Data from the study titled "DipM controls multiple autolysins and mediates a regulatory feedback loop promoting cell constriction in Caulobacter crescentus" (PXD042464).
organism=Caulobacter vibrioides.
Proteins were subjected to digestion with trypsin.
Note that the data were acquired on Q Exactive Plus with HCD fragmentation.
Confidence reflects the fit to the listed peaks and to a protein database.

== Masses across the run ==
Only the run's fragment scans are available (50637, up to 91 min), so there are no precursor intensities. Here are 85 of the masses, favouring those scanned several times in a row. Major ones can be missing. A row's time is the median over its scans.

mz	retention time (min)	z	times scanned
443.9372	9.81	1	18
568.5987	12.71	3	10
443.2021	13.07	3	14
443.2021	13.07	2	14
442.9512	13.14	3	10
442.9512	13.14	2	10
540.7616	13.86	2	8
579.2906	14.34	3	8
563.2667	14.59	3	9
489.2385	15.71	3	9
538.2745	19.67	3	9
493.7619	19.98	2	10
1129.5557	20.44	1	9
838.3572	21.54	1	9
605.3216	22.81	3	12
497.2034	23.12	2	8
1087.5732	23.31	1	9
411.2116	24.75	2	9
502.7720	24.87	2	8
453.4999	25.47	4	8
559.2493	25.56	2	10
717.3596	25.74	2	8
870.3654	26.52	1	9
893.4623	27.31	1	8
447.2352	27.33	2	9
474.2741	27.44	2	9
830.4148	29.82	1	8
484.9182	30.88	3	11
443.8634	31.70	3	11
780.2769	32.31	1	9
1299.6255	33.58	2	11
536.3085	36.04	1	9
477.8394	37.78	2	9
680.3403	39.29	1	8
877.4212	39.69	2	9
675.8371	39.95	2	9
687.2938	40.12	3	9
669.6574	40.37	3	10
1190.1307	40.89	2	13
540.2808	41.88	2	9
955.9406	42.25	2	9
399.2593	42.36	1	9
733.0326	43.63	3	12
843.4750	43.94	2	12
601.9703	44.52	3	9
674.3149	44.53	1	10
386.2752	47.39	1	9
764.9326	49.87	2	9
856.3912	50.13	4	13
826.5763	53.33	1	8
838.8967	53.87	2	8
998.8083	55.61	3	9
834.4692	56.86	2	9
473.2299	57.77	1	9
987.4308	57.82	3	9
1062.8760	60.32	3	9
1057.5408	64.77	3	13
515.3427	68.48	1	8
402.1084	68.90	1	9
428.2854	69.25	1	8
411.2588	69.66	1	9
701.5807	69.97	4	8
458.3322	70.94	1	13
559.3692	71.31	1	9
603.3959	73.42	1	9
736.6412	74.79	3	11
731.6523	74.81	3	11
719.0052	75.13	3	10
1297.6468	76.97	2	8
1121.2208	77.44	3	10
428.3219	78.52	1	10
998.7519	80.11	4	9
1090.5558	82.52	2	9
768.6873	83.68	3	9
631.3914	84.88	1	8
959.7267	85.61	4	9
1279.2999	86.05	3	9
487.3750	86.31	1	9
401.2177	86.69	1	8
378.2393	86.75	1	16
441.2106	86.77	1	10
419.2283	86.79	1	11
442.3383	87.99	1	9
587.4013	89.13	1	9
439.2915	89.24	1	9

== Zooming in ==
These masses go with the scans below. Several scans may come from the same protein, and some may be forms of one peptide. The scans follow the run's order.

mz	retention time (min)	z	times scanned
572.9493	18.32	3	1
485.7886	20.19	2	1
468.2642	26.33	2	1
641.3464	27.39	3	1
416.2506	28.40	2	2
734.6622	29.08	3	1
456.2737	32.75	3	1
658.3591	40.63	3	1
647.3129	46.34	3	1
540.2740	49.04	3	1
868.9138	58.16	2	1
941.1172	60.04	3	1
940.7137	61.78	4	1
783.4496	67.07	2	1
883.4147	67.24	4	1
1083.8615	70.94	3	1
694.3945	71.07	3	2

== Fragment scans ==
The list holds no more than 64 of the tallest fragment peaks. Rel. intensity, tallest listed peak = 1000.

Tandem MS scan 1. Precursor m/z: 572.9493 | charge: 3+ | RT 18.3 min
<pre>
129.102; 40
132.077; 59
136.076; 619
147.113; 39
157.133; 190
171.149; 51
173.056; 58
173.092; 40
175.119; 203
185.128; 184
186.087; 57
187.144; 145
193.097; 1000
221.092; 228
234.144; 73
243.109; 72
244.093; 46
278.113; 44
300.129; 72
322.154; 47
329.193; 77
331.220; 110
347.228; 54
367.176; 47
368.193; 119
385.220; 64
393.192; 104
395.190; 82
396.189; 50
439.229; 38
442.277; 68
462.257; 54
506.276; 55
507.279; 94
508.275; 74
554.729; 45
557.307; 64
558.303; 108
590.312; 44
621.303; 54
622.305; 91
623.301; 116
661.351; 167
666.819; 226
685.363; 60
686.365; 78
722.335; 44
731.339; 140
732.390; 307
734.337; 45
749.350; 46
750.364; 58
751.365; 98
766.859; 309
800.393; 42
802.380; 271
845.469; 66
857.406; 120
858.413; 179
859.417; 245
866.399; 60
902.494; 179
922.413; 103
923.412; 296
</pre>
Proposed sequence: LAAEGC[+57.0215]VVSESAPDRR (confidence 0.99)
Marked peaks:
175.119: y1
331.220: y2
666.819: y12²⁺
731.339: y13²⁺
766.859: y14²⁺
802.380: y15²⁺
185.128: b2
800.393: b8
722.335: y13-H2O²⁺
157.133: a2
Probable co-eluting peptide: GGQGLAAQDLSK, 2+, precursor 572.80. Ions: y1 147.113, y2 234.144, b3 243.109, b4 300.129, y3 347.228, y4 462.257, y5 590.312, y6 661.351, y7 732.390, y8 845.469, y9 902.494

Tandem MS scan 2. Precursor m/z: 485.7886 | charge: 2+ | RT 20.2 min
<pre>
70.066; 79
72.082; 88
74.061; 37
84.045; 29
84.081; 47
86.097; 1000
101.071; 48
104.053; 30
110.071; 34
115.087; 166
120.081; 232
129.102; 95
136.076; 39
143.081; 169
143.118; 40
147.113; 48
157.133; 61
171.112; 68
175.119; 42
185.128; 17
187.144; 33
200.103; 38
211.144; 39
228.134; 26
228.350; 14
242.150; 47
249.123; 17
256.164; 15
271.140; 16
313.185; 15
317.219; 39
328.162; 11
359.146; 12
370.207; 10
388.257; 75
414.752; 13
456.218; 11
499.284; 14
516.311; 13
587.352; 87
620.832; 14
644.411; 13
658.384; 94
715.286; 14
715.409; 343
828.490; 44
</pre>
Proposed sequence: AALGAAQAGLK (confidence 0.99)
Marked peaks:
147.113: y1
317.219: y3
388.257: y4
516.311: y5
587.352: y6
658.384: y7
715.409: y8
828.490: y9
414.752: y9²⁺
143.081: b2
256.164: b3
313.185: b4
129.102: y1-H2O
499.284: y5-NH3
115.087: a2
143.118: internal LG-CO
157.133: internal AL-CO
171.112: internal LG
185.128: internal AL
200.103: internal AQ
242.150: internal ALG
271.140: internal AAQ
328.162: internal GAAQ
370.207: internal QAGL
84.045: imm. Q-NH3
84.081: imm. K-NH3
86.097: imm. L/I
101.071: imm. Q

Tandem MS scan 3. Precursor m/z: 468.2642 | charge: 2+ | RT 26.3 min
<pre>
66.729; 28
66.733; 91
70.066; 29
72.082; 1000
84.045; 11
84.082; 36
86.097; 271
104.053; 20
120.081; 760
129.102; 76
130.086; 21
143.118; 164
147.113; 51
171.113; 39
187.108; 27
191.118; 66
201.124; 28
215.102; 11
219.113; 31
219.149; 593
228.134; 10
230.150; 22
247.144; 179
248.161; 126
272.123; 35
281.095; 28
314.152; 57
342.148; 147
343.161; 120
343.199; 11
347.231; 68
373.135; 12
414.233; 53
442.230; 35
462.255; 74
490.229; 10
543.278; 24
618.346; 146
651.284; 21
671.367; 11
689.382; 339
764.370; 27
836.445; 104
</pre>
Proposed sequence: VFAGVDVTK (confidence 0.99)
Marked peaks:
147.113: y1
248.161: y2
347.231: y3
462.255: y4
618.346: y6
689.382: y7
836.445: y8
247.144: b2
129.102: y1-H2O
130.086: y1-NH3
230.150: y2-H2O
671.367: y7-H2O
219.149: a2
187.108: internal VD-CO
191.118: internal FA-CO
201.124: internal VT
215.102: internal VD
219.113: internal FA
228.134: internal AGV
272.123: internal GVD
343.161: internal AGVD
72.082: imm. V
84.082: imm. K-NH3
120.081: imm. F

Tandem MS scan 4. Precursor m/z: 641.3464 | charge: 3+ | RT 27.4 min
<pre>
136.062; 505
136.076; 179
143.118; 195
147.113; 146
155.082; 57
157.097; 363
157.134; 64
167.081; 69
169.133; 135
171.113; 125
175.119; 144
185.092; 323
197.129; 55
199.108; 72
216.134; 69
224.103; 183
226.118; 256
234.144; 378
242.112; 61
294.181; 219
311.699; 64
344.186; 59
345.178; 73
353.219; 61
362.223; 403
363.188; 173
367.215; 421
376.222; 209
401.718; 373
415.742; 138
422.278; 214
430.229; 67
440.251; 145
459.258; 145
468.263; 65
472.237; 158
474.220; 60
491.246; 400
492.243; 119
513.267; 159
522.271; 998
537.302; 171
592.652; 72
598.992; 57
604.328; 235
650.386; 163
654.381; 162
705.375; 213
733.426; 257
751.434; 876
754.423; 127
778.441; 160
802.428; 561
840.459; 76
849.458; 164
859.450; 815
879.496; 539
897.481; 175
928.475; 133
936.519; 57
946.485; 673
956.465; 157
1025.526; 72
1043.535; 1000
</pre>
Proposed sequence: GAPPVKDLTPSGPTIQESK (confidence 0.99)
Marked peaks:
147.113: y1
234.144: y2
363.188: y3
491.246: y4
604.328: y5
705.375: y6
802.428: y7
401.718: y7²⁺
859.450: y8
430.229: y8²⁺
946.485: y9
1043.535: y10
522.271: y10²⁺
897.481: y17²⁺
226.118: b3
778.441: b8
879.496: b9
440.251: b9²⁺
216.134: y2-H2O
345.178: y3-H2O
474.220: y4-NH3
344.186: y6-H2O²⁺
928.475: y9-H2O
1025.526: y10-H2O
513.267: y10-H2O²⁺
155.082: internal GP
157.097: internal PS-CO
167.081: internal PS-H2O
169.133: internal PV-CO
171.113: internal TP-CO
185.092: internal PS
197.129: internal PV
199.108: internal TP
224.103: internal PSG-H2O
242.112: internal PSG
294.181: internal PPV
422.278: internal PPVK
472.237: internal TIQE
537.302: internal PPVKD
650.386: internal PPVKDL
654.381: internal PVKDLT

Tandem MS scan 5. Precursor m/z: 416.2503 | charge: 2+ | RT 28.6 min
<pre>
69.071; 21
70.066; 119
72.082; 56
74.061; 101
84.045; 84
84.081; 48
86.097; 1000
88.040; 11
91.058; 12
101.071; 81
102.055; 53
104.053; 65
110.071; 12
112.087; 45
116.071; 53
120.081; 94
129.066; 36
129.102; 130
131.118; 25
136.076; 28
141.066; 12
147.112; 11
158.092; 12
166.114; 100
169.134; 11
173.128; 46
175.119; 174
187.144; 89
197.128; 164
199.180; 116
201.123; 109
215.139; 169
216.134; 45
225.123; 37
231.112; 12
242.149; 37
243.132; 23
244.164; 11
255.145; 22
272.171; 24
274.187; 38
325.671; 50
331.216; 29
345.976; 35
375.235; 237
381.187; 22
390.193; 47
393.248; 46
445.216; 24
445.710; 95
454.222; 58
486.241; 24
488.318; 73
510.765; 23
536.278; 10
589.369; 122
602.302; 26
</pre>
Proposed sequence: ELTITVR (confidence 0.99)
Marked peaks:
175.119: y1
274.187: y2
375.235: y3
488.318: y4
589.369: y5
243.132: b2
158.092: y1-NH3
225.123: b2-H2O
102.055: a1
215.139: a2
173.128: internal TV-CO
201.123: internal TV
72.082: imm. V
74.061: imm. T
84.045: imm. E-H2O
86.097: imm. L/I
112.087: imm. R-NH3

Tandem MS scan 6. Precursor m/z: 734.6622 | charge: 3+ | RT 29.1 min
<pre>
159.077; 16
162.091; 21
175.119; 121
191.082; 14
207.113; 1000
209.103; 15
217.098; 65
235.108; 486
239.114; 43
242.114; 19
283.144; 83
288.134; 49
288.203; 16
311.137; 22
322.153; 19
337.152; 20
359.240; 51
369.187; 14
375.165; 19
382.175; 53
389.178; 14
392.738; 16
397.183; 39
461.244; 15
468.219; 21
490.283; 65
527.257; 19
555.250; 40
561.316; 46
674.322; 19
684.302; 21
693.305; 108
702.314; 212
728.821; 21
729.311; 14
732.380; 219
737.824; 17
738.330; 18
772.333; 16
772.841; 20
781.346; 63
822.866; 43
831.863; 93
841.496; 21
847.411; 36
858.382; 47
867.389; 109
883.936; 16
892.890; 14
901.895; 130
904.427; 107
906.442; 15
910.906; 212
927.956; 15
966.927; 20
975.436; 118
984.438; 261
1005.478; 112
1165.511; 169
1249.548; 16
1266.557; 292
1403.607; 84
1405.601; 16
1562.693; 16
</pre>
Proposed sequence: AYFSATSAHTC[+57.0215]TGDGNAMALR (confidence 0.99)
Marked peaks:
175.119: y1
288.203: y2
359.240: y3
490.283: y4
561.316: y5
732.380: y7
847.411: y8
904.427: y9
1005.478: y10
1165.511: y11
1266.557: y12
1403.607: y13
702.314: y13²⁺
737.824: y14²⁺
781.346: y15²⁺
831.863: y16²⁺
867.389: y17²⁺
910.906: y18²⁺
984.438: y19²⁺
235.108: b2
382.175: b3
693.305: y13-H2O²⁺
728.821: y14-H2O²⁺
729.311: y14-NH3²⁺
772.333: y15-H2O²⁺
772.841: y15-NH3²⁺
822.866: y16-H2O²⁺
858.382: y17-H2O²⁺
901.895: y18-H2O²⁺
975.436: y19-H2O²⁺
217.098: b2-H2O
207.113: a2
159.077: internal SA
209.103: internal AH
239.114: internal HT
283.144: internal YF-CO
311.137: internal YF
397.183: internal TSAH
738.330: y14²⁺+i

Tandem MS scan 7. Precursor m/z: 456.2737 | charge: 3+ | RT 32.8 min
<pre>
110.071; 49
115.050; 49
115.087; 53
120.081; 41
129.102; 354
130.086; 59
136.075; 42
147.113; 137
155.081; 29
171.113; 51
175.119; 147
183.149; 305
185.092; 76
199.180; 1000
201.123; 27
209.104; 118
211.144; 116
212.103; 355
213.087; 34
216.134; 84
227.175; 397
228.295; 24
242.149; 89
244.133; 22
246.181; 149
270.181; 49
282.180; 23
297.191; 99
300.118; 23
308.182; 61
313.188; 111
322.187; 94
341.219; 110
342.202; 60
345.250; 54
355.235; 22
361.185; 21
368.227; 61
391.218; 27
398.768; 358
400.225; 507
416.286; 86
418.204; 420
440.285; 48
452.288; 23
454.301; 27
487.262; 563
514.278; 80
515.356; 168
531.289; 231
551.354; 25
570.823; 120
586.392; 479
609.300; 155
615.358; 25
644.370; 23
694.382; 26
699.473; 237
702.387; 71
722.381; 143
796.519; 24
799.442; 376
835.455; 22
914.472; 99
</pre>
Proposed sequence: LILIDPSKPGTGR (confidence 0.99)
Marked peaks:
175.119: y1
487.262: y5
244.133: y5²⁺
615.358: y6
308.182: y6²⁺
702.387: y7
799.442: y8
400.225: y8²⁺
914.472: y9
514.278: y10²⁺
570.823: y11²⁺
227.175: b2
391.218: y8-H2O²⁺
199.180: a2
300.118: internal DPS
313.188: internal PSK
342.202: internal LID
Probable co-eluting peptide: GGPLAVAVVK, 2+, precursor 455.79. Ions: b2 115.050, y1 147.113, b3 212.103, y2 246.181, y3 345.250, y4 416.286, y5 515.356, y6 586.392, y7 699.473

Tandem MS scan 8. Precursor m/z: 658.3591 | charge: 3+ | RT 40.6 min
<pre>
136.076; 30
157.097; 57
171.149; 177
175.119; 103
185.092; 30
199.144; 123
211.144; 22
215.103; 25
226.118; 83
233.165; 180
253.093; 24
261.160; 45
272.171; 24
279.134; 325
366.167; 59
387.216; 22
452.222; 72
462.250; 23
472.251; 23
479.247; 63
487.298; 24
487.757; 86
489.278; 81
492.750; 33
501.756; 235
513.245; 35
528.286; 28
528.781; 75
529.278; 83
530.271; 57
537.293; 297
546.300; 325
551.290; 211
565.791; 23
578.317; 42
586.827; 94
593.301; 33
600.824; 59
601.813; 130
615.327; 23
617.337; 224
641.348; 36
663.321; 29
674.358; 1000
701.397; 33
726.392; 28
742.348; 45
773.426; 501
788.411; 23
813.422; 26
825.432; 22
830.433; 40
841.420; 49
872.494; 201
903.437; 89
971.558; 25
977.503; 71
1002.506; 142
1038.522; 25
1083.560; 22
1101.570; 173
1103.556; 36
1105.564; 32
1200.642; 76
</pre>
Proposed sequence: FIDHKFDVVVVGAGGSGLR (confidence 0.99)
Marked peaks:
175.119: y1
489.278: y5
546.300: y6
617.337: y7
674.358: y8
773.426: y9
387.216: y9²⁺
872.494: y10
971.558: y11
261.160: b2
513.245: b4
788.411: b6
903.437: b7
452.222: b7²⁺
1002.506: b8
501.756: b8²⁺
1101.570: b9
551.290: b9²⁺
1200.642: b10
600.824: b10²⁺
472.251: y5-NH3
528.286: y6-H2O
529.278: y6-NH3
492.750: b8-H2O²⁺
1083.560: b9-H2O
233.165: a2
157.097: internal VG
171.149: internal VV-CO
199.144: internal VV
215.103: internal DV
253.093: internal DH
Probable co-eluting peptide: IPQFEVDAAVAR, 2+, precursor 658.35. Ions: b2 211.144, y5 487.298, y7 701.397, y8 830.433, y9 977.503, y10 1105.564

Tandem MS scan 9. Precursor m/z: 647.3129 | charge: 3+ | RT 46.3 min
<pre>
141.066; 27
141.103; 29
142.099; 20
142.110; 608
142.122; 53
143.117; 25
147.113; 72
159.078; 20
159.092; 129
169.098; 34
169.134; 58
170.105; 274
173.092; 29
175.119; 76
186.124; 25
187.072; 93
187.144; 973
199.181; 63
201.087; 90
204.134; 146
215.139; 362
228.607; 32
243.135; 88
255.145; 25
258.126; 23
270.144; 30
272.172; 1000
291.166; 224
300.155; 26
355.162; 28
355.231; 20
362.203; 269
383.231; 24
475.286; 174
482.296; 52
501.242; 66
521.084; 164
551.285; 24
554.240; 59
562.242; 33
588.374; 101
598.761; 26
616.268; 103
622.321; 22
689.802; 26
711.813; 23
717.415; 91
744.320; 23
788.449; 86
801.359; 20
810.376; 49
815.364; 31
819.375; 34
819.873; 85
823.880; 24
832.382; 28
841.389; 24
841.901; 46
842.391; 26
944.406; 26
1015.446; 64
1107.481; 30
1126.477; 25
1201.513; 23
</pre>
Proposed sequence: ADAPATLVWAEAQDGGDPR (confidence 0.99)
Marked peaks:
175.119: y1
272.172: y2
501.242: y5
616.268: y6
744.320: y7
815.364: y8
944.406: y9
1015.446: y10
1201.513: y11
187.072: b2
355.162: b4
255.145: y2-NH3
622.321: b7-H2O
159.078: a2
270.144: internal PAT
383.231: internal PATL
482.296: internal PATLV
159.092: imm. W

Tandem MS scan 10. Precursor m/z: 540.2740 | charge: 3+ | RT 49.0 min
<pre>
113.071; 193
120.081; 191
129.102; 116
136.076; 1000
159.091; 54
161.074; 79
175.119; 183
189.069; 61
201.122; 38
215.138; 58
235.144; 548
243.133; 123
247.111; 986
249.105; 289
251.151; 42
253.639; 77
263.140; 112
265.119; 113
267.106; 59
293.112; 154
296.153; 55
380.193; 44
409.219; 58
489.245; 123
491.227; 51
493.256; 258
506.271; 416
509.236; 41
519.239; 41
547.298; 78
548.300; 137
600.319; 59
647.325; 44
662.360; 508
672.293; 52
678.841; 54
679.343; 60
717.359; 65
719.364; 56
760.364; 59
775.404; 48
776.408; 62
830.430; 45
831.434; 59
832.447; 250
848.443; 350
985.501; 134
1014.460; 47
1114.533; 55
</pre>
Proposed sequence: VYELEHWGVPFSR (confidence 0.99)
Marked peaks:
175.119: y1
409.219: y3
506.271: y4
253.639: y4²⁺
662.360: y6
848.443: y7
985.501: y8
493.256: y8²⁺
1114.533: y9
678.841: y11²⁺
760.364: y12²⁺
263.140: b2
1014.460: b8
679.343: b11²⁺
489.245: y4-NH3
830.430: y7-H2O
235.144: a2
215.138: internal EL-CO
243.133: internal EL
265.119: internal YE-CO
267.106: internal EH
293.112: internal YE
380.193: internal LEH
509.236: internal ELEH
120.081: imm. F
136.076: imm. Y
159.091: imm. W

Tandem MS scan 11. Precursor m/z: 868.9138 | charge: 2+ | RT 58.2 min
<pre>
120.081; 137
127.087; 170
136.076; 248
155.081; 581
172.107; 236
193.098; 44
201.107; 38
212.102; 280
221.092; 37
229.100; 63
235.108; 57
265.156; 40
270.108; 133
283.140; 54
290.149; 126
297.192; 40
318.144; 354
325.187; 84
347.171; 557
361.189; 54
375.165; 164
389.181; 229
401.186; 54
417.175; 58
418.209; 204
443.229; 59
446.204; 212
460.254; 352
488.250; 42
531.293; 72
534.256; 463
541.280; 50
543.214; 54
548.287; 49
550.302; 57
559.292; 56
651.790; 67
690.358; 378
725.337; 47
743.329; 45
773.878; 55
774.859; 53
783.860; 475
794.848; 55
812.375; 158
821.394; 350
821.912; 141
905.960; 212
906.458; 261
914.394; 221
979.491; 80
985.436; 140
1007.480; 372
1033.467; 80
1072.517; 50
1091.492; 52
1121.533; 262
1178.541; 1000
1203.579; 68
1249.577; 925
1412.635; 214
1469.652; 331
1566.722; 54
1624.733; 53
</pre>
Proposed sequence: IGPGYAGNWMRPGDFV (confidence 0.99)
Marked peaks:
265.156: y2
534.256: y5
690.358: y6
821.394: y7
1007.480: y8
1121.533: y9
1178.541: y10
1249.577: y11
1412.635: y12
1469.652: y13
1566.722: y14
783.860: y14²⁺
812.375: y15²⁺
325.187: b4
488.250: b5
559.292: b6
1203.579: b11
774.859: y14-H2O²⁺
541.280: b6-H2O
297.192: a4
460.254: a5
531.293: a6
127.087: internal GP-CO
155.081: internal GP
193.098: internal GY-CO
212.102: internal GPG
221.092: internal GY
235.108: internal YA
270.108: internal PGD
318.144: internal PGY
375.165: internal GPGY
389.181: internal PGYA
417.175: internal PGDF
446.204: internal PGYAG
120.081: imm. F
136.076: imm. Y

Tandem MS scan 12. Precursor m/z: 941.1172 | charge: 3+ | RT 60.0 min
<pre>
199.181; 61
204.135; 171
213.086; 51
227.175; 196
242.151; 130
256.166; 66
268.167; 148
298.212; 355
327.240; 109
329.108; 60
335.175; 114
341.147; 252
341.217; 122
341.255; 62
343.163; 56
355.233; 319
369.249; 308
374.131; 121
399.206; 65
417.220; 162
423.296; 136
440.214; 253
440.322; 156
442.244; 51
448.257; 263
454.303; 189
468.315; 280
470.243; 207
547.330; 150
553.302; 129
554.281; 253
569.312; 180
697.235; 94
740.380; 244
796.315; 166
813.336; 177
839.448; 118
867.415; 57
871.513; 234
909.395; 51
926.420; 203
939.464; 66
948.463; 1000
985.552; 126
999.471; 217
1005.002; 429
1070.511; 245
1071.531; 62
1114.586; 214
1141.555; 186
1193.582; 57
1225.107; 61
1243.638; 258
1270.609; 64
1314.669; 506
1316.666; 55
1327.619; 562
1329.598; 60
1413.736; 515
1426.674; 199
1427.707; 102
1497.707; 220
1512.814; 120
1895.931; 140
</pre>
Proposed sequence: SGDNPDQVIPGLMAVGEAAC[+57.0215]VSVHGANR (confidence 0.99)
Marked peaks:
417.220: y4
554.281: y5
740.380: y7
839.448: y8
999.471: y9
1070.511: y10
1141.555: y11
1270.609: y12
1327.619: y13
1426.674: y14
1497.707: y15
1895.931: y19
948.463: y19²⁺
1005.002: y20²⁺
374.131: b4
813.336: b8
926.420: b9
1193.582: b12
939.464: y19-H2O²⁺
697.235: b7-NH3
796.315: b8-NH3
909.395: b9-NH3
213.086: internal PD
268.167: internal IPG
341.147: internal PDQ
341.217: internal QVI
343.163: internal DQV
399.206: internal PGLM
440.214: internal PDQV
470.243: internal PGLMA
553.302: internal PDQVI
569.312: internal PGLMAV
Probable co-eluting peptide: LLAAVVAEENPNLVLMGK, 2+, precursor 941.03. Ions: y2 204.135, b2 227.175, b3 298.212, y3 335.175, b4 369.249, y4 448.257, b5 468.315, y5 547.330, y9 985.552, y10 1114.586, y11 1243.638, y12 1314.669, y13 1413.736, y14 1512.814

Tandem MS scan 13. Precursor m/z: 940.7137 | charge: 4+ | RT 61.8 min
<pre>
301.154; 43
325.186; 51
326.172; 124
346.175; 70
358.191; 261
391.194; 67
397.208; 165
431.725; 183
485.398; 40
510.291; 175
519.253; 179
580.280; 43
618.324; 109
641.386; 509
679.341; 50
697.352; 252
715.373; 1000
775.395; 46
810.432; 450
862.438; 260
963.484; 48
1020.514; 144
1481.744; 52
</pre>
Proposed sequence: MSPFTYAPNIKDPILLIHGEADDNSGTFPVQSER (confidence 0.60); alternatively anything else (confidence 0.40)
Marked peaks:
391.194: y3
519.253: y4
618.324: y5
715.373: y6
358.191: y6²⁺
862.438: y7
431.725: y7²⁺
963.484: y8
1020.514: y9
1481.744: y27²⁺
301.154: y5-NH3²⁺
325.186: internal PNI
326.172: internal DPI
346.175: internal PFT
580.280: internal PFTYA

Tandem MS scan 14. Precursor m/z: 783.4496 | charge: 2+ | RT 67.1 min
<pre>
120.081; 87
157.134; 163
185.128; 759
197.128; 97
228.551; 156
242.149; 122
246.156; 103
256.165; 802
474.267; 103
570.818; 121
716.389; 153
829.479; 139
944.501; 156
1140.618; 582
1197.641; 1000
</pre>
Proposed sequence: ALALGPVDILEVEAR (confidence 0.99)
Marked peaks:
246.156: y2
474.267: y4
716.389: y6
829.479: y7
944.501: y8
1140.618: y10
570.818: y10²⁺
1197.641: y11
185.128: b2
256.165: b3
157.134: a2
197.128: internal PV
242.149: internal ALG

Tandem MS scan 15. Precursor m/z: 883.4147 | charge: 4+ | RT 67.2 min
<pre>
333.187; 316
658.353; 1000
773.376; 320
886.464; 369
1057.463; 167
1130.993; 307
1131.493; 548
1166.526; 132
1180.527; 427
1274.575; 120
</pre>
Proposed sequence: FPDHGVIGEEYGEDRPDAEFVWVLDPIDGTR (confidence 0.60); alternatively anything else (confidence 0.40)
Marked peaks:
333.187: y3
658.353: y6
773.376: y7
886.464: y8
1057.463: b19²⁺
1130.993: b20²⁺
1180.527: b21²⁺
1131.493: b20²⁺+i

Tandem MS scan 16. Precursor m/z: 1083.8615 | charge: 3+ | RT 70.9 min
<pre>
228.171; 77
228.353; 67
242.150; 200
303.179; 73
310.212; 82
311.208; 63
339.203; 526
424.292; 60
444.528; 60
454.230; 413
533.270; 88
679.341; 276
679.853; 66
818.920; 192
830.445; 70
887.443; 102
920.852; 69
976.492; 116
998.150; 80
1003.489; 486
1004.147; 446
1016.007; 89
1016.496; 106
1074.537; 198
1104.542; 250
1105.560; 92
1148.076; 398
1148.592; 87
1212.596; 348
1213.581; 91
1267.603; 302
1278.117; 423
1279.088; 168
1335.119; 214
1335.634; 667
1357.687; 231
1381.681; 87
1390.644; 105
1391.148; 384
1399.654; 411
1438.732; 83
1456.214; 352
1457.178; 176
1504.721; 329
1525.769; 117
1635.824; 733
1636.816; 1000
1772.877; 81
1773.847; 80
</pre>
Proposed sequence: AGLPLQDMEFVQ[+0.9840]FHPTGIYGAGC[+57.0215]LITEGAR (confidence 0.60); alternatively anything else (confidence 0.40)
Marked peaks:
303.179: y3
533.270: y5
976.492: y9
1104.542: y11
1267.603: y12
1635.824: y16
1772.877: y17
1074.537: y20²⁺
1148.076: y21²⁺
1212.596: y22²⁺
1278.117: y23²⁺
1335.634: y24²⁺
1399.654: y25²⁺
1456.214: y26²⁺
1504.721: y27²⁺
1003.489: y27³⁺
242.150: b3
339.203: b4
1016.007: y19-H2O²⁺
1016.496: y19-NH3²⁺
1390.644: y25-H2O²⁺
1391.148: y25-NH3²⁺
311.208: a4
454.230: internal PLQD
1636.816: y16+i

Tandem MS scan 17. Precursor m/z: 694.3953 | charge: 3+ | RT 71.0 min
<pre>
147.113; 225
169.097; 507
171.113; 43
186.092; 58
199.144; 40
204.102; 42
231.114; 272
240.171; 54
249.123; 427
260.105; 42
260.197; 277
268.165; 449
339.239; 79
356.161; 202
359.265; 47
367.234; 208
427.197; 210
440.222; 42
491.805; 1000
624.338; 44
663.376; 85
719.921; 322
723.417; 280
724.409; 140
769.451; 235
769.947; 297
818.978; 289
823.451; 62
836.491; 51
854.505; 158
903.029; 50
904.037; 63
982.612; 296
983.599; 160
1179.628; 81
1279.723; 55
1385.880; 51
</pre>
Proposed sequence: EFPAVVLLDDPRADLAVLK (confidence 0.99)
Marked peaks:
147.113: y1
260.197: y2
359.265: y3
982.612: y9
491.805: y9²⁺
663.376: y12²⁺
719.921: y13²⁺
769.451: y14²⁺
818.978: y15²⁺
854.505: y16²⁺
903.029: y17²⁺
356.161: b3-H2O
427.197: b4-H2O
249.123: a2
169.097: internal PA
171.113: internal AV
199.144: internal VV
268.165: internal PAV
367.234: internal PAVV
440.222: internal DPRA
769.947: y14²⁺+i

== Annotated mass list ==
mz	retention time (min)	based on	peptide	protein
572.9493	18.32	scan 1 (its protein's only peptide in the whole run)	LAAEGC[+57.0215]VVSESAPDRR	dprA (rests on one peptide)
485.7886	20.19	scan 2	AALGAAQAGLK	Succinate dehydrogenase flavoprotein subunit (A0A0H3CCQ9)
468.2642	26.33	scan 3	VFAGVDVTK	Succinate dehydrogenase flavoprotein subunit (A0A0H3CCQ9)
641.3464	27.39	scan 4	GAPPVKDLTPSGPTIQESK	Aminoacyl peptidase (A0A0H3C9W9)
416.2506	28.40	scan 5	ELTITVR	DegP/HtrA-family serine protease (A0A0H3C696)
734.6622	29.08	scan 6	AYFSATSAHTC[+57.0215]TGDGNAMALR	Succinate dehydrogenase flavoprotein subunit (A0A0H3CCQ9)
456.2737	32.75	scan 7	LILIDPSKPGTGR	Aminoacyl peptidase (A0A0H3C9W9)
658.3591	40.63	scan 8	FIDHKFDVVVVGAGGSGLR	Succinate dehydrogenase flavoprotein subunit (A0A0H3CCQ9)
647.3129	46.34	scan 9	ADAPATLVWAEAQDGGDPR	Aminoacyl peptidase (A0A0H3C9W9)
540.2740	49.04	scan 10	VYELEHWGVPFSR	Succinate dehydrogenase flavoprotein subunit (A0A0H3CCQ9)
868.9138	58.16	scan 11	IGPGYAGNWMRPGDFV	DegP/HtrA-family serine protease (A0A0H3C696)
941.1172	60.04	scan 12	SGDNPDQVIPGLMAVGEAAC[+57.0215]VSVHGANR	Succinate dehydrogenase flavoprotein subunit (A0A0H3CCQ9)
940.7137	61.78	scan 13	MSPFTYAPNIKDPILLIHGEADDNSGTFPVQSER (uncertain)	Aminoacyl peptidase (A0A0H3C9W9), if the peptide is right
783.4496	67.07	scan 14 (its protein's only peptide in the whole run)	ALALGPVDILEVEAR	rlmH (rests on one peptide)
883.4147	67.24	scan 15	FPDHGVIGEEYGEDRPDAEFVWVLDPIDGTR (uncertain)	Histidinol-phosphatase (A0A0H3CA67), if the peptide is right
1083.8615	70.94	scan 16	AGLPLQDMEFVQ[+0.9840]FHPTGIYGAGC[+57.0215]LITEGAR (uncertain)	Succinate dehydrogenase flavoprotein subunit (A0A0H3CCQ9), if the peptide is right
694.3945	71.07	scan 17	EFPAVVLLDDPRADLAVLK	DegP/HtrA-family serine protease (A0A0H3C696)

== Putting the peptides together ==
- Scans 2, 3, 6, 8, 10 and 12: 6 peptides of Succinate dehydrogenase flavoprotein subunit (CCNA_03642, A0A0H3CCQ9). These scans cover residues 6-35, 99-111, 210-230, 337-345 and 373-400 of its 595 residues. Scan 16 may belong here too.
- Scans 4, 7 and 9: 3 peptides of Aminoacyl peptidase (CCNA_02753, A0A0H3C9W9). These scans cover residues 195-213, 336-354 and 409-421 of its 819 residues. Scan 13 may belong here too.
- Scans 5, 11 and 17: 3 peptides of DegP/HtrA-family serine protease (CCNA_01341, A0A0H3C696). These scans cover residues 132-150, 359-365 and 417-432 of its 472 residues.